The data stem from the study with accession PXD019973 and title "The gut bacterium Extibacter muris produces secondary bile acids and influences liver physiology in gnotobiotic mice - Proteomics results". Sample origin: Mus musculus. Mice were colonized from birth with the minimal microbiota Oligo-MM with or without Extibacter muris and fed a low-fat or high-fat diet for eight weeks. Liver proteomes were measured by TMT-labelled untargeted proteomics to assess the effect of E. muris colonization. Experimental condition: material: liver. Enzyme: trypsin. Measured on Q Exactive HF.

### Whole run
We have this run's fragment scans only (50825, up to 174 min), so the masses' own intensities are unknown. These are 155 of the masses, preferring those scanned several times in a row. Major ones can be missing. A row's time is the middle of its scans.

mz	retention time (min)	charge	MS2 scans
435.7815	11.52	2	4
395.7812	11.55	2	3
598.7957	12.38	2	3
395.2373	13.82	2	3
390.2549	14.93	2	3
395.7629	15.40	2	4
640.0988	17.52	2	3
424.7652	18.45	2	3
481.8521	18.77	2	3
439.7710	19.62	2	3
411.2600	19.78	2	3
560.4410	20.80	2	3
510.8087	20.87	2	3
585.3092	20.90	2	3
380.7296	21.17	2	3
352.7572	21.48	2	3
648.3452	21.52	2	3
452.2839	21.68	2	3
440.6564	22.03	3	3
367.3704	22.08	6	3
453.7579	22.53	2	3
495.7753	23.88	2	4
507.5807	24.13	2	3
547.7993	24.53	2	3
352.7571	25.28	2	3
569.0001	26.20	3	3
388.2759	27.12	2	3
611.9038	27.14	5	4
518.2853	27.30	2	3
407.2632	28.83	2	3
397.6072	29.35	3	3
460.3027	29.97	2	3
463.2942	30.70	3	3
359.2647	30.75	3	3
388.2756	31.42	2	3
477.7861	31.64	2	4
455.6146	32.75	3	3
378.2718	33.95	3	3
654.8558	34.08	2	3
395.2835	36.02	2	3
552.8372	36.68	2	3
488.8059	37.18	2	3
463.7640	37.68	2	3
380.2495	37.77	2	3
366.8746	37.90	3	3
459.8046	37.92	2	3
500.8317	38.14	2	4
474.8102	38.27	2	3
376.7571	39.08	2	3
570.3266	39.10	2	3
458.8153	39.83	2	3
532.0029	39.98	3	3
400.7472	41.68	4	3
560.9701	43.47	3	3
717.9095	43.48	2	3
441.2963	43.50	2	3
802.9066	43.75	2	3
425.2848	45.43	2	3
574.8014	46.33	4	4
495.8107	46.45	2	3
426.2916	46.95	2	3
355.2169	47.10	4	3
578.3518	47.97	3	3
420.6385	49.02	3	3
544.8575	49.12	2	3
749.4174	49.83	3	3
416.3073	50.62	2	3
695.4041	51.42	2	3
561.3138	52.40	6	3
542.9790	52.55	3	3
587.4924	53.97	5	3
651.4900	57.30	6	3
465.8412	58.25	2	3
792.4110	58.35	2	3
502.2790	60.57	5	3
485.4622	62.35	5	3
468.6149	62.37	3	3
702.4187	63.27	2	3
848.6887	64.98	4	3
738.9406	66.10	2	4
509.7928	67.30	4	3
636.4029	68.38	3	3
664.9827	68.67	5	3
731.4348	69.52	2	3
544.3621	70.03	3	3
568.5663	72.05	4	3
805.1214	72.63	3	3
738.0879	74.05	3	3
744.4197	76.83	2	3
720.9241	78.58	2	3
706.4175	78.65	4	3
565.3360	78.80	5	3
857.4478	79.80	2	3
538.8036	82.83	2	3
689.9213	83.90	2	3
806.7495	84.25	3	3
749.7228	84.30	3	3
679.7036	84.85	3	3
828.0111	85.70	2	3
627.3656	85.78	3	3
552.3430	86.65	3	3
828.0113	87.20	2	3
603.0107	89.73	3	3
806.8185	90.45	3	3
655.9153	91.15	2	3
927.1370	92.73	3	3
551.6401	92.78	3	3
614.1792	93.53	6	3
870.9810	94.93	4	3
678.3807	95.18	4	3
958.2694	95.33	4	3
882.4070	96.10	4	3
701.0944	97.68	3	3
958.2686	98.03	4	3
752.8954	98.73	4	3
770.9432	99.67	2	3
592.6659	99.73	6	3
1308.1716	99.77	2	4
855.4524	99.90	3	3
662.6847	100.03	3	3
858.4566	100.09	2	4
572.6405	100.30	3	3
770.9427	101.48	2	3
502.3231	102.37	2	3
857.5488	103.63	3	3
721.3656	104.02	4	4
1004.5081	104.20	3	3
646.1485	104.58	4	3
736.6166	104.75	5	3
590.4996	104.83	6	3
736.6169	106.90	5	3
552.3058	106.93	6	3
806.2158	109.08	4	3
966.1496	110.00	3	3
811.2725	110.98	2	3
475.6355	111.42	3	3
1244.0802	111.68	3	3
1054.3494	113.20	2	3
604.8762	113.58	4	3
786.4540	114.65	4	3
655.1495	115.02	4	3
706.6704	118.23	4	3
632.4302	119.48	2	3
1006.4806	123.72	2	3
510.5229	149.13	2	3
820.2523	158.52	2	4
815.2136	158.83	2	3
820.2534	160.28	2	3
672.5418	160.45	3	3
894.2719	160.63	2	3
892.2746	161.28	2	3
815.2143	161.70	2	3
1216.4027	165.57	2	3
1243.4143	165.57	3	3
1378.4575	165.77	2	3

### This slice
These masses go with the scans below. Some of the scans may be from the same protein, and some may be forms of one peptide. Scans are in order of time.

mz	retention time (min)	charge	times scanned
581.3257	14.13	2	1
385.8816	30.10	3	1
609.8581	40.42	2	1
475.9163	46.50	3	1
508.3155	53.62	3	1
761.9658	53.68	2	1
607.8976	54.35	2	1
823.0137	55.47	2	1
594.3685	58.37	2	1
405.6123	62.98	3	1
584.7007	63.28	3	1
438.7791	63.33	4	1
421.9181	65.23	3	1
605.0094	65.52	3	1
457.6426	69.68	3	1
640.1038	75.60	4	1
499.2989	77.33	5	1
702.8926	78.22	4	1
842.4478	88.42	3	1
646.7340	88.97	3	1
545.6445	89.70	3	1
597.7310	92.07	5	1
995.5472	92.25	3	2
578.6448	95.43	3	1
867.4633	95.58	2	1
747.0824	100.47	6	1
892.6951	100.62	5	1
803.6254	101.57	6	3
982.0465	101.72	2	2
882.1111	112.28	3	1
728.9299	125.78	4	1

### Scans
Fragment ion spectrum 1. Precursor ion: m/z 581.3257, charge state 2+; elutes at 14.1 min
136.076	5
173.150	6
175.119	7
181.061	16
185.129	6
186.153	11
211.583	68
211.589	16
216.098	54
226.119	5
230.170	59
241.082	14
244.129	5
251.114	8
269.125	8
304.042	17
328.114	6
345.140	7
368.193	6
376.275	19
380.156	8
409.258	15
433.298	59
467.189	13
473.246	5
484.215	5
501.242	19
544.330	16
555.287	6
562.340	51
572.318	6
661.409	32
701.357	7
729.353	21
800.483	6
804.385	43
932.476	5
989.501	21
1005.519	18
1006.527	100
Peaks accounted for:
  376.275 y1 +K[+229.1629]
  433.298 y2 +G
  562.340 y3 +E
  661.409 y4 +V
  409.258 y5++ +R
  216.098 b2 +SQ
  345.140 b3 +E
  501.242 b4 +R
  729.353 b6 +VE
  544.330 y3-H2O
  800.483 y5-NH3
  328.114 b3-NH3
  484.215 b4-NH3
  473.246 a4
  701.357 a6
  572.318 precursor-H2O++
  230.170 tag ion
Candidate: SQERVEGK[+229.1629], probability 0.99
Source protein: Argininosuccinate synthase (Ass1, P16460)

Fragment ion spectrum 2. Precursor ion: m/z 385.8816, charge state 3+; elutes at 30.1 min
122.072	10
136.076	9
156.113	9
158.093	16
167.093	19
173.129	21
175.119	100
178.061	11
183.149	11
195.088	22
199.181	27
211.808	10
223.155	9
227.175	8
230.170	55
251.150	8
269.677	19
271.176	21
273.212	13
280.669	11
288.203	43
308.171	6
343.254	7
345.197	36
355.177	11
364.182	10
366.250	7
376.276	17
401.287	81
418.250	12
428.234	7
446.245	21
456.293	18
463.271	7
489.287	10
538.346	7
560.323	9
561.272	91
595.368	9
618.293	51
Peaks accounted for:
  175.119 y1 +R
  288.203 y2 +I
  401.287 y3 +L
  538.346 y4 +H
  269.677 y4++
  595.368 y5 +G
  345.197 b1 +[+229.1629]-D
  446.245 b2 +T
  561.272 b3 +D
  618.293 b4 +G
  158.093 y1-NH3
  271.176 y2-NH3
  428.234 b2-H2O
  418.250 a2
  167.093 GH-CO internal
  195.088 GH internal
  199.181 LI-CO internal
  223.155 HL-CO internal
  227.175 LI internal
  251.150 HL internal
  308.171 GHL internal
  230.170 tag ion
Candidate: [+229.1629]-DTDGHLIR, probability 0.99
Source protein: Na(+)/H(+) exchange regulatory cofactor NHE-RF3 (Pdzk1, Q9JIL4)

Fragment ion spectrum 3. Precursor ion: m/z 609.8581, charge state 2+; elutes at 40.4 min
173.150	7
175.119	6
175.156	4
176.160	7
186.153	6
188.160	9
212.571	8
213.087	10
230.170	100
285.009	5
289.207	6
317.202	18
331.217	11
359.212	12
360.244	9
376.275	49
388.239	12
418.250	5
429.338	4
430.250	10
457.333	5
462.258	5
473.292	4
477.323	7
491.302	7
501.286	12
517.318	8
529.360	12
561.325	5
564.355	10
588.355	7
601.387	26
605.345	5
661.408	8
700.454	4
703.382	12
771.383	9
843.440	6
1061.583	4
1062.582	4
Peaks accounted for:
  376.275 y1 +K[+229.1629]
  491.302 y2 +D
  605.345 y3 +N
  359.212 b1 +[+229.1629]-E
  430.250 b2 +A
  501.286 b3 +A
  843.440 b6 +LND
  331.217 a1
  473.292 a3
  230.170 tag ion
Candidate: [+229.1629]-EAALNDK[+229.1629], probability 0.99
Source protein: Na(+)/H(+) exchange regulatory cofactor NHE-RF3 (Pdzk1, Q9JIL4)

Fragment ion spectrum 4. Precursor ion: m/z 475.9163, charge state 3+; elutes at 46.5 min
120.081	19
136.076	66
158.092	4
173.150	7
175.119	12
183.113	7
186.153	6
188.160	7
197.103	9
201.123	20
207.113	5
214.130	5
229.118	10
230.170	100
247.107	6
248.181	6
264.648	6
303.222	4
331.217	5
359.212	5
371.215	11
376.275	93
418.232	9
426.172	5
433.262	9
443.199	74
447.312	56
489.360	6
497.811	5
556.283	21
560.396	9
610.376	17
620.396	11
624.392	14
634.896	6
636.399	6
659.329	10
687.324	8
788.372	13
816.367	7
Peaks accounted for:
  376.275 y1 +K[+229.1629]
  447.312 y2 +A
  610.376 y3 +Y
  214.130 b2 +GR
  443.199 b4 +ND
  556.283 b5 +L
  687.324 b6 +M
  816.367 b7 +E
  197.103 b2-NH3
  426.172 b4-NH3
  659.329 a6
  788.372 a7
  201.123 DL-CO internal
  229.118 DL internal
  136.076 imm. Y
  230.170 tag ion
Candidate: GRNDLMEYAK[+229.1629], probability 0.99
Source protein: Argininosuccinate synthase (Ass1, P16460)

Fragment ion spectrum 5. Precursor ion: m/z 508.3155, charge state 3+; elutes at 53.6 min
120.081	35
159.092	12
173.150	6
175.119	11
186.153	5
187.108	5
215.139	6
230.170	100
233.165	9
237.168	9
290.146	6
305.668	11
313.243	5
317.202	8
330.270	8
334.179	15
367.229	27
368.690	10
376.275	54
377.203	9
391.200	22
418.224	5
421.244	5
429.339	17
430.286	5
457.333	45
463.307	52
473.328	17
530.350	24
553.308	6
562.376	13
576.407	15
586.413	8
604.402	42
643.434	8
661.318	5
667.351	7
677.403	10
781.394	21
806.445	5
Peaks accounted for:
  376.275 y1 +K[+229.1629]
  463.307 y2 +S
  562.376 y3 +V
  677.403 y4 +D
  806.445 y5 +E
  457.333 b2 +K[+229.1629]V
  604.402 b3 +F
  330.270 a1
  429.339 a2
  576.407 a3
  187.108 VS internal
  120.081 imm. F
  230.170 tag ion
Candidate: K[+229.1629]VFIEDVSK[+229.1629], probability 0.95
Source protein: Argininosuccinate synthase (Ass1, P16460)

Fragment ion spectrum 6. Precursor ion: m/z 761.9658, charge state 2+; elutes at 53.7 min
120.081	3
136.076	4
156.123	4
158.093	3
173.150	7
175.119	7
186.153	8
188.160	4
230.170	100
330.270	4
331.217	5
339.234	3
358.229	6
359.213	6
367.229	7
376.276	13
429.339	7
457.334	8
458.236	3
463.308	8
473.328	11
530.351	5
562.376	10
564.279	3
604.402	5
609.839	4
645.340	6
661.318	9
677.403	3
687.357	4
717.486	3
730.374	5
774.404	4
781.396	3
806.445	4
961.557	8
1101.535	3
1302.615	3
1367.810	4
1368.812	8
The same neutral mass as scan 5, at another charge and at about the same time. Recurring here: scan 5's b2, b3, y1, y2, y3, y4 and y5.
Peaks accounted for:
  376.276 y1 +K[+229.1629]
  463.308 y2 +S
  562.376 y3 +V
  677.403 y4 +D
  806.445 y5 +E
  457.334 b2 +K[+229.1629]V
  604.402 b3 +F
  717.486 b4 +I
  961.557 b6 +ED
  330.270 a1
  429.339 a2
  120.081 imm. F
  230.170 tag ion
Candidate: K[+229.1629]VFIEDVSK[+229.1629], probability 0.90; or [+229.1629]-KVFIEDVSK[+229.1629], probability 0.05
The site of the modification is ambiguous.
Source protein: Argininosuccinate synthase (Ass1, P16460)

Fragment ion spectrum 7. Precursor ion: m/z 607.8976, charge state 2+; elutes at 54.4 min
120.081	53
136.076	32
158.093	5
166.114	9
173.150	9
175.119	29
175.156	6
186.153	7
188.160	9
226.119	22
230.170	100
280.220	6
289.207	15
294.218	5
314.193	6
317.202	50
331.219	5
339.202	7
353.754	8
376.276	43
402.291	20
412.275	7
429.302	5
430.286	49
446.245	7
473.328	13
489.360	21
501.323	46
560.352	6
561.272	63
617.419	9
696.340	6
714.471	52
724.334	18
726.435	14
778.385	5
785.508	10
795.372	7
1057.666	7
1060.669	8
Peaks accounted for:
  376.276 y1 +K[+229.1629]
  489.360 y2 +I
  617.419 y3 +Q
  714.471 y4 +P
  785.508 y5 +A
  317.202 b1 +[+229.1629]-S
  430.286 b2 +L
  501.323 b3 +A
  726.435 b5 +PQ
  412.275 b2-H2O
  289.207 a1
  402.291 a2
  473.328 a3
  226.119 PQ internal
  339.202 PQI internal
  230.170 tag ion
Candidate: [+229.1629]-SLAPQIK[+229.1629], probability 0.99
Source protein: Argininosuccinate synthase (Ass1, P16460)

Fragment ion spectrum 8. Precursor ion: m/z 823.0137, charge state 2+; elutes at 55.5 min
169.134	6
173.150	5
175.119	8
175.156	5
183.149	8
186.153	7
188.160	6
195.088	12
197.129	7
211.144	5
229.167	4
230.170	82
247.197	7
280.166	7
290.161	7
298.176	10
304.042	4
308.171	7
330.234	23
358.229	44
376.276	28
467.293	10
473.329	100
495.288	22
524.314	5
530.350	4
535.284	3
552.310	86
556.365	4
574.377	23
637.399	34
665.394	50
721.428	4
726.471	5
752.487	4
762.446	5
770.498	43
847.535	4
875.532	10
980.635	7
Peaks accounted for:
  376.276 y1 +K[+229.1629]
  473.329 y2 +P
  574.377 y3 +T
  770.498 y5 +PV
  980.635 y7 +PI
  358.229 b1 +[+229.1629]-Q
  495.288 b2 +H
  552.310 b3 +G
  665.394 b4 +I
  762.446 b5 +P
  875.532 b6 +I
  556.365 y3-H2O
  752.487 y5-H2O
  535.284 b3-NH3
  330.234 a1
  467.293 a2
  524.314 a3
  637.399 a4
  847.535 a6
  169.134 PV-CO internal
  183.149 IP-CO internal
  195.088 HG internal
  197.129 PV internal
  211.144 IP internal
  280.166 PVT-H2O internal
  298.176 PVT internal
  308.171 HGI internal
  230.170 tag ion
Candidate: [+229.1629]-QHGIPIPVTPK[+229.1629], probability 0.99
Source protein: Argininosuccinate synthase (Ass1, P16460)

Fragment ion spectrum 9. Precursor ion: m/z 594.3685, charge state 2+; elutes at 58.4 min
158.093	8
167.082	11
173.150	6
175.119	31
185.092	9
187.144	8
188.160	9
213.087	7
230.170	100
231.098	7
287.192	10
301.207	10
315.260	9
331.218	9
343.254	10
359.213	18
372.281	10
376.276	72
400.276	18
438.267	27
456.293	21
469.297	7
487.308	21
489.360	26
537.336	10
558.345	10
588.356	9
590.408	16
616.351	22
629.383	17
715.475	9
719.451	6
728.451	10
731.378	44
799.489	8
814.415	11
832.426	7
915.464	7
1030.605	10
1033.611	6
Peaks accounted for:
  175.119 y1 +R
  359.213 y7++
  343.254 b1 +[+229.1629]-I
  558.345 b3 +QS
  629.383 b4 +A
  728.451 b5 +V
  799.489 b6 +A
  158.093 y1-NH3
  315.260 a1
  230.170 tag ion
Candidate: [+229.1629]-IQSAVATLR, probability 0.99
Source protein: Serine hydroxymethyltransferase, cytosolic (Shmt1, P50431)

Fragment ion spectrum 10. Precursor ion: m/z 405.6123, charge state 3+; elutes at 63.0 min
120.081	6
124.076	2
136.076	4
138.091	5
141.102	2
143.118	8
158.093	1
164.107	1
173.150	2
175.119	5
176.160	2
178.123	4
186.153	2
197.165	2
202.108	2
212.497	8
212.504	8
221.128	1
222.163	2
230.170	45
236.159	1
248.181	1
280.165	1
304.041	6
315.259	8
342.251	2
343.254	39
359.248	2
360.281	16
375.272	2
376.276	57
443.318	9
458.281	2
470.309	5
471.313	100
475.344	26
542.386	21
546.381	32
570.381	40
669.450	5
Peaks accounted for:
  376.276 y1 +K[+229.1629]
  475.344 y2 +V
  546.381 y3 +A
  343.254 b1 +[+229.1629]-L
  471.313 b2 +Q
  570.381 b3 +V
  669.450 b4 +V
  359.248 y1-NH3
  315.259 a1
  443.318 a2
  542.386 a3
  230.170 tag ion
Candidate: [+229.1629]-LQVVAVK[+229.1629], probability 0.99
Source protein: 60 kDa heat shock protein, mitochondrial (Hspd1, P63038)

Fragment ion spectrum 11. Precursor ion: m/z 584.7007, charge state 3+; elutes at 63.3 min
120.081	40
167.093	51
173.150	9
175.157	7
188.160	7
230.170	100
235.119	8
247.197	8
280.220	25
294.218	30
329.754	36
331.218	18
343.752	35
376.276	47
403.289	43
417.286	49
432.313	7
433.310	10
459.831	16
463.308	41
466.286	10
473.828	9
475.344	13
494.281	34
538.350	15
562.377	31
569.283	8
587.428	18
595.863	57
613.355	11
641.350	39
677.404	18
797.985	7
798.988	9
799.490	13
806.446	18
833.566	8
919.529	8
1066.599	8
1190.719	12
Against scan 5, the neutral mass is about 229.16 Da heavier. The peaks in common include scan 5's y1, y2, y3, y4 and y5. Shifted by that mass: scan 5's b3 to 833.566.
Peaks accounted for:
  376.276 y1 +K[+229.1629]
  463.308 y2 +S
  562.377 y3 +V
  677.404 y4 +D
  806.446 y5 +E
  919.529 y6 +I
  1066.599 y7 +F
  587.428 b1 +[+229.1629]-K[+229.1629]
  294.218 b1++
  343.752 b2++ +V
  833.566 b3 +F
  417.286 b3++
  473.828 b4++ +I
  538.350 b5++ +E
  1190.719 b6 +D
  595.863 b6++
  120.081 imm. F
  230.170 tag ion
Candidate: [+229.1629]-K[+229.1629]VFIEDVSK[+229.1629], probability 0.99
Source protein: Argininosuccinate synthase (Ass1, P16460)

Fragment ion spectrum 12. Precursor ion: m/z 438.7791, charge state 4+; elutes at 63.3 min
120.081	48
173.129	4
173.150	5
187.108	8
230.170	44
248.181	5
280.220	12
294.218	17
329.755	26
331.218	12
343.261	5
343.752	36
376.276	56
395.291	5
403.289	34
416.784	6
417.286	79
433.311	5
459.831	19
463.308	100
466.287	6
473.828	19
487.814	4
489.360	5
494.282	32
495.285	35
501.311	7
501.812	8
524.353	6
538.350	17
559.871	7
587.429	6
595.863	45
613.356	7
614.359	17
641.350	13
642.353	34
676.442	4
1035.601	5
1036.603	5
Same neutral mass as scan 11, at another charge and at about the same time. The peaks in common include that scan's b1++, b2++, b3++, b4++, b5++, b6++, y1 and y2.
Peaks accounted for:
  376.276 y1 +K[+229.1629]
  463.308 y2 +S
  587.429 b1 +[+229.1629]-K[+229.1629]
  294.218 b1++
  343.752 b2++ +V
  417.286 b3++ +F
  473.828 b4++ +I
  538.350 b5++ +E
  595.863 b6++ +D
  187.108 VS internal
  120.081 imm. F
  230.170 tag ion
Candidate: [+229.1629]-K[+229.1629]VFIEDVSK[+229.1629], probability 0.99
Source protein: Argininosuccinate synthase (Ass1, P16460)

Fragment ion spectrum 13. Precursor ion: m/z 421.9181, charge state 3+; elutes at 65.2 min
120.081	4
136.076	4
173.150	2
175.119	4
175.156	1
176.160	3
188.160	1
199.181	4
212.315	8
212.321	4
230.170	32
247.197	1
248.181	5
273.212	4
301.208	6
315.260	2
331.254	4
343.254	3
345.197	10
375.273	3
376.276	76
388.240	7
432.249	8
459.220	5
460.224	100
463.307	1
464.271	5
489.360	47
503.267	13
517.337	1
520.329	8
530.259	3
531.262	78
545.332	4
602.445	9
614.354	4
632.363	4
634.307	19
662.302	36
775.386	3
Peaks accounted for:
  376.276 y1 +K[+229.1629]
  489.360 y2 +L
  602.445 y3 +L
  345.197 b1 +[+229.1629]-D
  460.224 b2 +D
  531.262 b3 +A
  662.302 b4 +M
  775.386 b5 +L
  503.267 a3
  634.307 a4
  230.170 tag ion
Candidate: [+229.1629]-DDAMLLK[+229.1629], probability 0.99
Source protein: 60 kDa heat shock protein, mitochondrial (Hspd1, P63038) (or a close relative)

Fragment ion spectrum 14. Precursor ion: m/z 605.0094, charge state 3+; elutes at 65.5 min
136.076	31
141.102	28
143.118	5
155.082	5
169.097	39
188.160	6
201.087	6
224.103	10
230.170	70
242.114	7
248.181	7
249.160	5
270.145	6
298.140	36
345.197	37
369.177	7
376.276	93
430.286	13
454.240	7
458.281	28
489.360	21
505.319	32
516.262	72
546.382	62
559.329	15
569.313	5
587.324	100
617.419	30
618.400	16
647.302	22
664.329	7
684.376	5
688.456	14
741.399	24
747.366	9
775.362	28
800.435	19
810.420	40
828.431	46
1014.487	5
Peaks accounted for:
  376.276 y1 +K[+229.1629]
  489.360 y2 +L
  546.382 y3 +G
  617.419 y4 +A
  688.456 y5 +A
  345.197 b1 +[+229.1629]-D
  458.281 b2 +I
  587.324 b3 +E
  684.376 b4 +P
  741.399 b5 +G
  828.431 b6 +S
  569.313 b3-H2O
  810.420 b6-H2O
  430.286 a2
  559.329 a3
  800.435 a6
  141.102 PA-CO internal
  155.082 PG internal
  169.097 PA internal
  201.087 AE internal
  224.103 PGS-H2O internal
  242.114 PGS internal
  298.140 PAE internal
  369.177 PAEA internal
  230.170 tag ion
Candidate: [+229.1629]-DIEPGSPAEAAGLK[+229.1629], probability 0.99
Source protein: Na(+)/H(+) exchange regulatory cofactor NHE-RF3 (Pdzk1, Q9JIL4)

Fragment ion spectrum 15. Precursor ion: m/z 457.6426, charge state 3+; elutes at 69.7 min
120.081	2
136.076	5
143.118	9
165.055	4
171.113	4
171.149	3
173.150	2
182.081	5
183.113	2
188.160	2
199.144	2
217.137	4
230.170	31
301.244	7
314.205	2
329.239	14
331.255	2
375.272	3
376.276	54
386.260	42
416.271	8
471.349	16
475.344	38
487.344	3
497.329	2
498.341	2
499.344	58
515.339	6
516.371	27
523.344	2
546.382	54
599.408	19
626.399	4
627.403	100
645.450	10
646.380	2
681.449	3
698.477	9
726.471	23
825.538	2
Compared with scan 10, the neutral mass is about 156.09 Da heavier. The peaks in common include scan 10's y1, y2 and y3. Shifted by that mass: that scan's b1 to 499.344 (b3 here), b2 to 627.403 (b4 here), b3 to 726.471 (b5 here), b4 to 825.538 (b6 here).
Peaks accounted for:
  376.276 y1 +K[+229.1629]
  475.344 y2 +V
  546.382 y3 +A
  645.450 y4 +V
  329.239 b1 +[+229.1629]-V
  386.260 b2 +G
  499.344 b3 +L
  627.403 b4 +Q
  726.471 b5 +V
  825.538 b6 +V
  301.244 a1
  471.349 a3
  599.408 a4
  698.477 a5
  143.118 GL-CO internal
  171.113 GL internal
  171.149 VV-CO internal
  199.144 VV internal
  230.170 tag ion
Candidate: [+229.1629]-VGLQVVAVK[+229.1629], probability 0.99
Source protein: 60 kDa heat shock protein, mitochondrial (Hspd1, P63038)

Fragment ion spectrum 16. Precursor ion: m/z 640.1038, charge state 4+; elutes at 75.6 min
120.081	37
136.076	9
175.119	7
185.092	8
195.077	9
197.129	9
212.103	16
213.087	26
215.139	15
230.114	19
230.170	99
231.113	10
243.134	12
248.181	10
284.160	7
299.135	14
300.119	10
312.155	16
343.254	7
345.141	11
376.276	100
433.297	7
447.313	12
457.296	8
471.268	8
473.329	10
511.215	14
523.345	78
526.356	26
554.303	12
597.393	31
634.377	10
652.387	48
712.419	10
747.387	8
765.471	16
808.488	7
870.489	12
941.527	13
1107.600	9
Peaks accounted for:
  376.276 y1 +K[+229.1629]
  523.345 y2 +F
  652.387 y3 +E
  765.471 y4 +I
  230.114 b2 +TQ
  345.141 b3 +D
  870.489 b6 +PAK[+229.1629]
  941.527 b7 +A
  471.268 b7++
  634.377 y3-H2O
  212.103 b2-H2O
  213.087 b2-NH3
  185.092 SP internal
  215.139 LE-CO internal
  243.134 LE internal
  299.135 PNS internal
  300.119 SPD internal
  312.155 PDV internal
  511.215 PNSPD internal
  526.356 PAK[+229.1629] internal
  597.393 PAK[+229.1629]A internal
  808.488 PAK[+229.1629]APN internal
  120.081 imm. F
  230.170 tag ion
Candidate: TQDPAK[+229.1629]APNSPDVLEIEFK[+229.1629], probability 0.90
Source protein: Argininosuccinate synthase (Ass1, P16460)

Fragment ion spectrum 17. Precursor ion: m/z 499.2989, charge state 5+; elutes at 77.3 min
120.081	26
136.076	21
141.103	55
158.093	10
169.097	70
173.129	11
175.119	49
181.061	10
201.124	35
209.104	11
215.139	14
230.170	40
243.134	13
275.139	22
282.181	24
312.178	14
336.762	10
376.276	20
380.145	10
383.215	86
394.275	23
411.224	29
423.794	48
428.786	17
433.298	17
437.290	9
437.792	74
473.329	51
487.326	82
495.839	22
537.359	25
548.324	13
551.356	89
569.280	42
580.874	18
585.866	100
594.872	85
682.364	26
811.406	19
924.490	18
Peaks accounted for:
  175.119 y1 +R
  312.178 y2 +H
  383.215 y3 +A
  569.280 y5 +AN[+0.9840]
  682.364 y6 +I
  811.406 y7 +E
  924.490 y8 +L
  394.275 b3++ +[+229.1629]-K[+229.1629]IS
  437.792 b4++ +S
  487.326 b5++ +V
  551.356 b6++ +Q
  594.872 b7++ +S
  158.093 y1-NH3
  428.786 b4-H2O++
  585.866 b7-H2O++
  141.103 PA-CO internal
  169.097 PA internal
  173.129 IS-CO internal
  201.124 IS internal
  209.104 AH internal
  215.139 LE-CO internal
  243.134 LE internal
  282.181 PAL internal
  411.224 PALE internal
  230.170 tag ion
Candidate: [+229.1629]-K[+229.1629]ISSVQSIVPALEIAN[+0.9840]AHR, probability 0.98
Source protein: 60 kDa heat shock protein, mitochondrial (Hspd1, P63038)

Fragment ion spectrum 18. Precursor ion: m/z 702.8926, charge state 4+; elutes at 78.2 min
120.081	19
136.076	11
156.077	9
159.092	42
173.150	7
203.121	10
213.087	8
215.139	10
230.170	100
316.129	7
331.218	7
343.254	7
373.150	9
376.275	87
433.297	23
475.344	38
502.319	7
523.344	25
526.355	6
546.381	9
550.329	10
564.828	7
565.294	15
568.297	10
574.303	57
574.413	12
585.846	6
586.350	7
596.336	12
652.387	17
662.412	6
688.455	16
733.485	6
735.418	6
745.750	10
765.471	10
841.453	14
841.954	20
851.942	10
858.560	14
Compared with scan 16, this peptide measures about 251.16 Da heavier. Recurring here: scan 16's y1, y2, y3 and y4.
Peaks accounted for:
  376.275 y1 +K[+229.1629]
  523.344 y2 +F
  652.387 y3 +E
  765.471 y4 +I
  745.750 y16+++
  331.218 b1 +[+229.1629]-T
  574.303 b3 +QD
  550.329 b6++ +PAK[+229.1629]
  585.846 b7++ +A
  851.942 b12++
  526.355 PAK[+229.1629] internal
  120.081 imm. F
  230.170 tag ion
  586.350 b7++ 13C
Candidate: [+229.1629]-TQDPAK[+229.1629]APNSPDVLEIEFK[+229.1629] + a sodium ion in place of a proton (+21.982 Da) (site open), probability 0.90
Source protein: Argininosuccinate synthase (Ass1, P16460)

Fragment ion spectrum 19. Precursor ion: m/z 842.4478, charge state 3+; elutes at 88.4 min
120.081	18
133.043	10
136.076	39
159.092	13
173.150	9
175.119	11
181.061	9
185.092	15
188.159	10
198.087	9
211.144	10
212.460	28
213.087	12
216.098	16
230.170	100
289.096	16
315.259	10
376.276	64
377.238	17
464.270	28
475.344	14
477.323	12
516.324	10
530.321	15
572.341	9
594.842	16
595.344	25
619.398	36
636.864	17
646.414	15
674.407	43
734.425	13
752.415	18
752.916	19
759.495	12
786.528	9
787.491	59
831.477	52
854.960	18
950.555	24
Peaks accounted for:
  376.276 y1 +K[+229.1629]
  475.344 y2 +V
  619.398 y4 +GS
  377.238 b1 +[+229.1629]-F
  464.270 b2 +S
  674.407 b4 +PL
  787.491 b5 +L
  950.555 b6 +Y
  646.414 a4
  759.495 a5
  120.081 imm. F
  133.043 imm. C(cam)
  136.076 imm. Y
  230.170 tag ion
Candidate: [+229.1629]-FSPLLYC[+57.0215]QSQELPNGSVK[+229.1629], probability 0.90
Source protein: Na(+)/H(+) exchange regulatory cofactor NHE-RF3 (Pdzk1, Q9JIL4)

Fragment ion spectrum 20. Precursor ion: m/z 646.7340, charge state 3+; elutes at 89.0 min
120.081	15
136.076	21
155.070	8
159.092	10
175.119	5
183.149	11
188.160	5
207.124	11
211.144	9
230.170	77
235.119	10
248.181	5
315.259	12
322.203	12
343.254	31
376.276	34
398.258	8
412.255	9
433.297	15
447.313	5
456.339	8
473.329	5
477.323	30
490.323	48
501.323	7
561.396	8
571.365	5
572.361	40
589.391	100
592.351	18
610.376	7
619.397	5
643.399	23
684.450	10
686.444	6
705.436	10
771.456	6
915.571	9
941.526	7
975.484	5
Peaks accounted for:
  376.276 y1 +K[+229.1629]
  477.323 y2 +T
  592.351 y3 +D
  705.436 y4 +L
  915.571 y6 +PL
  343.254 b1 +[+229.1629]-I
  490.323 b2 +F
  589.391 b3 +V
  686.444 b4 +P
  412.255 b5++ +H
  315.259 a1
  561.396 a3
  183.149 PL-CO internal
  207.124 PH-CO internal
  211.144 PL internal
  235.119 PH internal
  120.081 imm. F
  230.170 tag ion
Candidate: [+229.1629]-IFVPHISPLLDTK[+229.1629], probability 0.99
Source protein: Secernin-3 (Scrn3, Q3TMH2)

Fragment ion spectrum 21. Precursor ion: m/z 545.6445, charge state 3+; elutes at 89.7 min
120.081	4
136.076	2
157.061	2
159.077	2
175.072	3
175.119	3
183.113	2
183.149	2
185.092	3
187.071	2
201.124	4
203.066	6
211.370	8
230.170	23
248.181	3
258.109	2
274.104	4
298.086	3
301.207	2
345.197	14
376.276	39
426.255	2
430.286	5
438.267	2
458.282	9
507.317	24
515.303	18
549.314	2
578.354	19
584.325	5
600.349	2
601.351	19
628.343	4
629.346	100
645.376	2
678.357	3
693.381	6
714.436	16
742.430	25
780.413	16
Peaks accounted for:
  376.276 y1 +K[+229.1629]
  507.317 y2 +M
  578.354 y3 +A
  693.381 y4 +D
  780.413 y5 +S
  345.197 b1 +[+229.1629]-D
  458.282 b2 +I
  515.303 b3 +G
  629.346 b4 +N
  742.430 b5 +I
  430.286 a2
  601.351 a4
  714.436 a5
  159.077 DA-CO internal
  175.072 SD-CO internal
  183.113 IS-H2O internal
  187.071 DA internal
  201.124 IS internal
  203.066 SD internal
  274.104 SDA internal
  230.170 tag ion
Candidate: [+229.1629]-DIGNIISDAMK[+229.1629], probability 0.99
Source protein: 60 kDa heat shock protein, mitochondrial (Hspd1, P63038)

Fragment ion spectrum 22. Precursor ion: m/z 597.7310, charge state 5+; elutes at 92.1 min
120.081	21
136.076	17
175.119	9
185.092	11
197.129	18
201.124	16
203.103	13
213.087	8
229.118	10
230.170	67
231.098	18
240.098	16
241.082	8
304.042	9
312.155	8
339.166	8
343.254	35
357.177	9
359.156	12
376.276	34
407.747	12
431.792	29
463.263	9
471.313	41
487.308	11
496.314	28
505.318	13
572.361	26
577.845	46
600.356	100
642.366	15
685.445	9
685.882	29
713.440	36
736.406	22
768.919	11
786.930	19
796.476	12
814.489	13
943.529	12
Peaks accounted for:
  376.276 y1 +K[+229.1629]
  505.318 y2 +E
  431.792 y3++ +K[+229.1629]
  496.314 y4++ +E
  577.845 y5++ +Y
  642.366 y6++ +E
  685.882 y7++ +S
  736.406 y8++ +T
  786.930 y9++ +T
  343.254 b1 +[+229.1629]-I
  471.313 b2 +Q
  600.356 b3 +E
  713.440 b4 +I
  814.489 b5 +T
  943.529 b6 +E
  487.308 y2-H2O
  796.476 b5-H2O
  572.361 a3
  685.445 a4
  185.092 TT-H2O internal
  201.124 LD-CO internal
  203.103 TT internal
  213.087 TE-H2O internal
  229.118 LD internal
  231.098 TE internal
  357.177 QLD internal
  359.156 TEQ internal
  136.076 imm. Y
  230.170 tag ion
Candidate: [+229.1629]-IQEITEQLDITTSEYEK[+229.1629]EK[+229.1629], probability 0.99
Source protein: 60 kDa heat shock protein, mitochondrial (Hspd1, P63038)

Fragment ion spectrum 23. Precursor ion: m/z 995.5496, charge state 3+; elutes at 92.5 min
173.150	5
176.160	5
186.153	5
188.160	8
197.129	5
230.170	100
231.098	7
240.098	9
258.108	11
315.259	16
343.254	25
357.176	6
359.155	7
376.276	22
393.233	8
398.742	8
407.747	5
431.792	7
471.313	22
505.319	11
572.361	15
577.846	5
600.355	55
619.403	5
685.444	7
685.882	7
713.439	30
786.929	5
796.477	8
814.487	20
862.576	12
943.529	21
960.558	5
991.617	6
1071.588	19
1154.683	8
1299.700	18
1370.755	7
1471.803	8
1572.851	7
The same neutral mass as scan 22, in a different charge state and at about the same time. Shared peaks include that scan's b5, b6, y1, y2, y3++, y5++, y7++ and y9++.
Peaks accounted for:
  376.276 y1 +K[+229.1629]
  505.319 y2 +E
  862.576 y3 +K[+229.1629]
  431.792 y3++
  991.617 y4 +E
  1154.683 y5 +Y
  577.846 y5++
  1370.755 y7 +SE
  685.882 y7++
  1471.803 y8 +T
  1572.851 y9 +T
  786.929 y9++
  343.254 b1 +[+229.1629]-I
  471.313 b2 +Q
  600.355 b3 +E
  713.439 b4 +I
  814.487 b5 +T
  943.529 b6 +E
  1071.588 b7 +Q
  1299.700 b9 +LD
  796.477 b5-H2O
  315.259 a1
  572.361 a3
  685.444 a4
  231.098 TE internal
  240.098 QE-H2O internal
  258.108 QE internal
  357.176 QLD internal
  359.155 TEQ internal
  230.170 tag ion
Candidate: [+229.1629]-IQEITEQLDITTSEYEK[+229.1629]EK[+229.1629], probability 0.99
Source protein: 60 kDa heat shock protein, mitochondrial (Hspd1, P63038)

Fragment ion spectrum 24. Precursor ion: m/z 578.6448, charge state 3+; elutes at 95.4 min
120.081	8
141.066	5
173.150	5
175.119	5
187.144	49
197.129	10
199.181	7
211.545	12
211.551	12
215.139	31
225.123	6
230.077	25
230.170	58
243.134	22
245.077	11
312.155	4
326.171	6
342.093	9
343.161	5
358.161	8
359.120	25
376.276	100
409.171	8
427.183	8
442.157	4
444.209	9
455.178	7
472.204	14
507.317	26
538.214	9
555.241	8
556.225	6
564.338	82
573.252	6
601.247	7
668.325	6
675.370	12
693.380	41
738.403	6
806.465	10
Peaks accounted for:
  376.276 y1 +K[+229.1629]
  507.317 y2 +M
  564.338 y3 +G
  693.380 y4 +E
  806.465 y5 +I
  215.139 b2 +TL
  444.209 b4 +ND
  573.252 b5 +E
  675.370 y4-H2O
  197.129 b2-H2O
  312.155 b3-NH3
  427.183 b4-NH3
  555.241 b5-H2O
  556.225 b5-NH3
  668.325 b6-H2O
  187.144 a2
  225.123 EL-H2O internal
  230.077 ND internal
  243.134 EL internal
  245.077 DE internal
  343.161 LND internal
  358.161 DEL internal
  359.120 NDE internal
  472.204 LNDE internal
  230.170 tag ion
Candidate: TLNDELEIIEGMK[+229.1629], probability 0.99
Source protein: 60 kDa heat shock protein, mitochondrial (Hspd1, P63038)

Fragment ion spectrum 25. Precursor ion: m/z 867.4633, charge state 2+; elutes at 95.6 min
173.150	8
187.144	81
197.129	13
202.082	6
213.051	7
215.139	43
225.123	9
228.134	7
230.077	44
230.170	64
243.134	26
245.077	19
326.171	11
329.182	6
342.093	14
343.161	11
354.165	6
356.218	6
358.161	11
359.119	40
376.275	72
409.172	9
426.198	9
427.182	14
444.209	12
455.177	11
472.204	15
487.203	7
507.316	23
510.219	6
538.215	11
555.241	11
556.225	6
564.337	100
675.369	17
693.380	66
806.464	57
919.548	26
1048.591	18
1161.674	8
The same neutral mass as scan 24, in a different charge state and at about the same time. Shared peaks include that scan's b2, b4, y1, y2, y3, y4 and y5.
Peaks accounted for:
  376.275 y1 +K[+229.1629]
  507.316 y2 +M
  564.337 y3 +G
  693.380 y4 +E
  806.464 y5 +I
  919.548 y6 +I
  1048.591 y7 +E
  1161.674 y8 +L
  215.139 b2 +TL
  329.182 b3 +N
  444.209 b4 +D
  675.369 y4-H2O
  197.129 b2-H2O
  426.198 b4-H2O
  427.182 b4-NH3
  555.241 b5-H2O
  556.225 b5-NH3
  187.144 a2
  202.082 ND-CO internal
  225.123 EL-H2O internal
  228.134 LN internal
  230.077 ND internal
  243.134 EL internal
  245.077 DE internal
  343.161 LND internal
  356.218 LEI internal
  358.161 DEL internal
  359.119 NDE internal
  472.204 LNDE internal
  487.203 DELE internal
  230.170 tag ion
Candidate: TLNDELEIIEGMK[+229.1629], probability 0.99
Source protein: 60 kDa heat shock protein, mitochondrial (Hspd1, P63038)

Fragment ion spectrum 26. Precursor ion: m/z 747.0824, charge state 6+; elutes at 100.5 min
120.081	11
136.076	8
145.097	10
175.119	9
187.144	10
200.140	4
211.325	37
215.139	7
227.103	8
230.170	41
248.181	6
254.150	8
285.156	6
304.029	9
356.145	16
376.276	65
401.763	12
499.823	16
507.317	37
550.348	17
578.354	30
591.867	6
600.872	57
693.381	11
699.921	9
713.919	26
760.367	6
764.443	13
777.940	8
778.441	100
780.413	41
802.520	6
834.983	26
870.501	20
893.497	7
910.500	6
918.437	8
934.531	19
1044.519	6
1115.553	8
Peaks accounted for:
  376.276 y1 +K[+229.1629]
  507.317 y2 +M
  578.354 y3 +A
  693.381 y4 +D
  780.413 y5 +S
  893.497 y6 +I
  802.520 b3 +[+229.1629]-QSK[+229.1629]
  401.763 b3++
  499.823 b5++ +PV
  550.348 b6++ +T
  600.872 b7++ +T
  591.867 b7-H2O++
  187.144 TI-CO internal
  215.139 TI internal
  285.156 IGN internal
  230.170 tag ion
Candidate: [+229.1629]-QSK[+229.1629]PVTTP[+15.9949]EEIAQVATISANGDK[+229.1629]DIGNIISDAMK[+229.1629] as its M+3 isotope, probability 0.80
Source protein: 60 kDa heat shock protein, mitochondrial (Hspd1, P63038), if the peptide is right

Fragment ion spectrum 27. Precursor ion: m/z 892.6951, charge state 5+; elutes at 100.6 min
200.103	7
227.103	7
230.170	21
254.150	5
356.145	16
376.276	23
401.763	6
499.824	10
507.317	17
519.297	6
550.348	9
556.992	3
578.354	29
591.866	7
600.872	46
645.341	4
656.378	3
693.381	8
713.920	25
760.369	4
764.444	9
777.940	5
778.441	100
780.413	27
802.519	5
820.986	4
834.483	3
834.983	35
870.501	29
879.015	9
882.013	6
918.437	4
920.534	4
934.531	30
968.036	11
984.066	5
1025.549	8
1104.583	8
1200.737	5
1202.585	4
Compared with scan 21, the neutral mass is about 2824.53 Da heavier. Recurring here: scan 21's y1, y2, y3, y4 and y5.
Peaks accounted for:
  376.276 y1 +K[+229.1629]
  507.317 y2 +M
  578.354 y3 +A
  693.381 y4 +D
  780.413 y5 +S
  882.013 y12++
  968.036 y14++ +GD
  1025.549 y15++ +N[+0.9840]
  1104.583 y17++ +SA
  802.519 b3 +[+229.1629]-QSK[+229.1629]
  401.763 b3++
  499.824 b5++ +PV
  550.348 b6++ +T
  1200.737 b7 +T
  600.872 b7++
  713.920 b9++ +PE
  778.441 b10++ +E
  834.983 b11++ +I
  870.501 b12++ +A
  934.531 b13++ +Q
  984.066 b14++ +V
  591.866 b7-H2O++
  200.103 AQ internal
  227.103 PE internal
  356.145 PEE internal
  645.341 N[+0.9840]GDK[+229.1629] internal
  230.170 tag ion
Candidate: [+229.1629]-QSK[+229.1629]PVTTPEEIAQVATISAN[+0.9840]GDK[+229.1629]DIGNIISDAMK[+229.1629], probability 0.95
Source protein: 60 kDa heat shock protein, mitochondrial (Hspd1, P63038)

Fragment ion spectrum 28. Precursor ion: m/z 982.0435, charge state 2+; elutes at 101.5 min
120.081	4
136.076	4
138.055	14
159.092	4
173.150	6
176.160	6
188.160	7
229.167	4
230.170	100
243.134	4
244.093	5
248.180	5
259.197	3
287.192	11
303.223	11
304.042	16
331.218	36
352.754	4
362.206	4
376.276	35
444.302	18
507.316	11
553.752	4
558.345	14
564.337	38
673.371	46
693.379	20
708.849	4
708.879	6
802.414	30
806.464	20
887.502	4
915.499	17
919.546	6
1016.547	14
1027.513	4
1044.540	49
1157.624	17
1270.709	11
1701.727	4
Against scan 24, this peptide measures about 229.16 Da heavier. Shared peaks include that scan's y1, y2, y3, y4 and y5. Moved by the same mass: that scan's b2 to 444.302, b4 to 673.371, b5 to 802.414.
Peaks accounted for:
  376.276 y1 +K[+229.1629]
  507.316 y2 +M
  564.337 y3 +G
  693.379 y4 +E
  806.464 y5 +I
  919.546 y6 +I
  331.218 b1 +[+229.1629]-T
  444.302 b2 +L
  558.345 b3 +N
  673.371 b4 +D
  802.414 b5 +E
  915.499 b6 +L
  1044.540 b7 +E
  1157.624 b8 +I
  1270.709 b9 +I
  1027.513 b7-NH3
  303.223 a1
  887.502 a6
  1016.547 a7
  243.134 EL internal
  230.170 tag ion
Candidate: [+229.1629]-TLNDELEIIEGMK[+229.1629], probability 0.99
Source protein: 60 kDa heat shock protein, mitochondrial (Hspd1, P63038)

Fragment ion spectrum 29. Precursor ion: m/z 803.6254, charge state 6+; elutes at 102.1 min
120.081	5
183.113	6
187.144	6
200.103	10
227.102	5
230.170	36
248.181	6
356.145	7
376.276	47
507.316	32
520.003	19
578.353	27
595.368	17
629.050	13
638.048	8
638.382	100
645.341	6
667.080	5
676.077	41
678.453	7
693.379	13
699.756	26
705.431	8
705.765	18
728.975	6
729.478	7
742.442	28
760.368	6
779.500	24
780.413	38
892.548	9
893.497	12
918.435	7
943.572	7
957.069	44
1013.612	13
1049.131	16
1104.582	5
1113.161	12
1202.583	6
Against scan 27, this peptide measures about 357.27 Da heavier. The peaks in common include that scan's y1, y2, y3, y4, y5 and y17++. Moved by the same mass, divided by the ion's charge: scan 27's b5++ to 678.453 (b6++ here), b6++ to 728.975 (b7++ here), b7++ to 779.500 (b8++ here), b9++ to 892.548 (b10++ here), b10++ to 957.069 (b11++ here).
Peaks accounted for:
  376.276 y1 +K[+229.1629]
  507.316 y2 +M
  578.353 y3 +A
  693.379 y4 +D
  780.413 y5 +S
  893.497 y6 +I
  1104.582 y17++
  678.453 b6++
  728.975 b7++ +T
  779.500 b8++ +T
  520.003 b8+++
  892.548 b10++ +PE
  595.368 b10+++
  957.069 b11++ +E
  638.382 b11+++
  1013.612 b12++ +I
  676.077 b12+++
  1049.131 b13++ +A
  699.756 b13+++
  1113.161 b14++ +Q
  742.442 b14+++
  200.103 AQ internal
  227.102 PE internal
  356.145 PEE internal
  645.341 N[+0.9840]GDK[+229.1629] internal
  230.170 tag ion
  729.478 b7++ 13C
Candidate: [+229.1629]-K[+229.1629]QSK[+229.1629]PVTTPEEIAQVATISAN[+0.9840]GDK[+229.1629]DIGNIISDAMK[+229.1629], probability 0.50; or [+229.1629]-K[+229.1629]QSK[+229.1629]PVTTPEEIAQVATISANGDK[+229.1629]DIGNIISDAMK[+229.1629] as its M+1 isotope, probability 0.30; or [+229.1629]-K[+229.1629]QSK[+229.1629]PVTTPEEIAQVATISANGDK[+229.1629]DIGN[+0.9840]IISDAMK[+229.1629], probability 0.05
Source protein: 60 kDa heat shock protein, mitochondrial (Hspd1, P63038)

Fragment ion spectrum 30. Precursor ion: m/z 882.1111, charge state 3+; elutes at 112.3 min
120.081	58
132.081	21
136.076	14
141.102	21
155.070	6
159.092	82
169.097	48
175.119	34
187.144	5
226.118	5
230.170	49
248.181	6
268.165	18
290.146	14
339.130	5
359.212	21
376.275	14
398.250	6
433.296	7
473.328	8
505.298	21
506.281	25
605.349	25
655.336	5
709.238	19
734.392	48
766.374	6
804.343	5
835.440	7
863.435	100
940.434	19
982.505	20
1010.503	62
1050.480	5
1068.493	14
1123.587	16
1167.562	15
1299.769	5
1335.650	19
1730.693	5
Peaks accounted for:
  175.119 y1 +R
  290.146 y2 +D
  766.374 y6
  940.434 y8 +SS
  1068.493 y9 +Q
  1167.562 y10 +V
  1335.650 y12 +PA
  359.212 b1 +[+229.1629]-E
  506.281 b2 +F
  605.349 b3 +V
  734.392 b4 +E
  863.435 b5 +E
  1010.503 b6 +F
  1123.587 b7 +I
  1050.480 y9-H2O
  835.440 a5
  982.505 a6
  141.102 PA-CO internal
  169.097 PA internal
  268.165 PAV internal
  120.081 imm. F
  136.076 imm. Y
  159.092 imm. W
  230.170 tag ion
Candidate: [+229.1629]-EFVEEFIWPAVQSSALYEDR, probability 0.99
Source protein: Argininosuccinate synthase (Ass1, P16460)

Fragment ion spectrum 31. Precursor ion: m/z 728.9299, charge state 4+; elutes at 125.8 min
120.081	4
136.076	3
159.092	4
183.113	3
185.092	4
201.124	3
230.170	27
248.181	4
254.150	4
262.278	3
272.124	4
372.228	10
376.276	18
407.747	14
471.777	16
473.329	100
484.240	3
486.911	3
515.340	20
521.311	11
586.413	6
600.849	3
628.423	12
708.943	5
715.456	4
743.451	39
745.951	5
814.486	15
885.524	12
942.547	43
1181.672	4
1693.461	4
Peaks accounted for:
  376.276 y1 +K[+229.1629]
  473.329 y2 +P
  586.413 y3 +I
  715.456 y4 +E
  515.340 b3 +[+229.1629]-TAL
  628.423 b4 +L
  743.451 b5 +D
  814.486 b6 +A
  885.524 b7 +A
  942.547 b8 +G
  1181.672 b11-H2O
  183.113 SL-H2O internal
  201.124 SL internal
  272.124 AEA internal
  230.170 tag ion
Candidate: [+229.1629]-TALLDAAGVASLLTTAEAVVTEIPK[+229.1629], probability 0.90
Source protein: 60 kDa heat shock protein, mitochondrial (Hspd1, P63038)

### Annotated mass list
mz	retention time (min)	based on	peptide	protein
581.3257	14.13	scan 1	SQERVEGK[+229.1629]	Ass1
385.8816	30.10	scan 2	[+229.1629]-DTDGHLIR	Pdzk1
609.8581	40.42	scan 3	[+229.1629]-EAALNDK[+229.1629]	Pdzk1
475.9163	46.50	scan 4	GRNDLMEYAK[+229.1629]	Ass1
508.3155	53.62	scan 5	K[+229.1629]VFIEDVSK[+229.1629]	Ass1
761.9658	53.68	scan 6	K[+229.1629]VFIEDVSK[+229.1629] (site uncertain)	Ass1
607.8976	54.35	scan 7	[+229.1629]-SLAPQIK[+229.1629]	Ass1
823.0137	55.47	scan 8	[+229.1629]-QHGIPIPVTPK[+229.1629]	Ass1
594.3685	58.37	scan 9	[+229.1629]-IQSAVATLR	Shmt1
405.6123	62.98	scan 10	[+229.1629]-LQVVAVK[+229.1629]	Hspd1
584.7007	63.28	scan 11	[+229.1629]-K[+229.1629]VFIEDVSK[+229.1629]	Ass1
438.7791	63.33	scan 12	[+229.1629]-K[+229.1629]VFIEDVSK[+229.1629]	Ass1
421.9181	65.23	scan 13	[+229.1629]-DDAMLLK[+229.1629]	Hspd1 (or a close relative)
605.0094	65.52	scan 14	[+229.1629]-DIEPGSPAEAAGLK[+229.1629]	Pdzk1
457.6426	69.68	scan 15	[+229.1629]-VGLQVVAVK[+229.1629]	Hspd1
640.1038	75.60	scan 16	TQDPAK[+229.1629]APNSPDVLEIEFK[+229.1629]	Ass1
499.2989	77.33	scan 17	[+229.1629]-K[+229.1629]ISSVQSIVPALEIAN[+0.9840]AHR	Hspd1
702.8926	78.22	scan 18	[+229.1629]-TQDPAK[+229.1629]APNSPDVLEIEFK[+229.1629] + a sodium ion in place of a proton (+21.982 Da) (site open)	Ass1
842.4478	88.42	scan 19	[+229.1629]-FSPLLYC[+57.0215]QSQELPNGSVK[+229.1629]	Pdzk1
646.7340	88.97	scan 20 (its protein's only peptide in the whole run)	[+229.1629]-IFVPHISPLLDTK[+229.1629]	Scrn3 (rests on one peptide)
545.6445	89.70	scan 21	[+229.1629]-DIGNIISDAMK[+229.1629]	Hspd1
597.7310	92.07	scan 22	[+229.1629]-IQEITEQLDITTSEYEK[+229.1629]EK[+229.1629]	Hspd1
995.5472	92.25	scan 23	[+229.1629]-IQEITEQLDITTSEYEK[+229.1629]EK[+229.1629]	Hspd1
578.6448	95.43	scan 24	TLNDELEIIEGMK[+229.1629]	Hspd1
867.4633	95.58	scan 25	TLNDELEIIEGMK[+229.1629]	Hspd1
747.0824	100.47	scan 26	[+229.1629]-QSK[+229.1629]PVTTP[+15.9949]EEIAQVATISANGDK[+229.1629]DIGNIISDAMK[+229.1629] as its M+3 isotope (uncertain)	Hspd1, if the peptide is right
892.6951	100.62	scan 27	[+229.1629]-QSK[+229.1629]PVTTPEEIAQVATISAN[+0.9840]GDK[+229.1629]DIGNIISDAMK[+229.1629]	Hspd1
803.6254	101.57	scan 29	[+229.1629]-K[+229.1629]QSK[+229.1629]PVTTPEEIAQVATISAN[+0.9840]GDK[+229.1629]DIGNIISDAMK[+229.1629] (modification uncertain)	Hspd1
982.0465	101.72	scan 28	[+229.1629]-TLNDELEIIEGMK[+229.1629]	Hspd1
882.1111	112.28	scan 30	[+229.1629]-EFVEEFIWPAVQSSALYEDR	Ass1
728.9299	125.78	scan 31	[+229.1629]-TALLDAAGVASLLTTAEAVVTEIPK[+229.1629]	Hspd1

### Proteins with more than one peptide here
- Scans 1, 4, 5, 6, 7, 8, 11, 12, 16, 18 and 30: 7 peptides of Argininosuccinate synthase (Ass1, P16460). These scans cover residues 58-86, 134-140, 156-176, 210-228 and 341-348 of its 412 residues.
- Scans 2, 3, 14 and 19: 4 peptides of Na(+)/H(+) exchange regulatory cofactor NHE-RF3 (Pdzk1, Q9JIL4). These scans cover residues 29-36, 111-117, 270-283 and 333-350 of its 519 residues.
- Scans 10, 13, 15, 17, 21, 22, 23, 24, 25, 27, 28, 29 and 31: 10 peptides of 60 kDa heat shock protein, mitochondrial (Hspd1, P63038). These scans cover residues 157-191, 206-218, 250-268, 293-301, 353-359, 371-389 and 527-551 of its 573 residues. 1 of the peptides could also come from a close relative. Scan 26 may belong here too.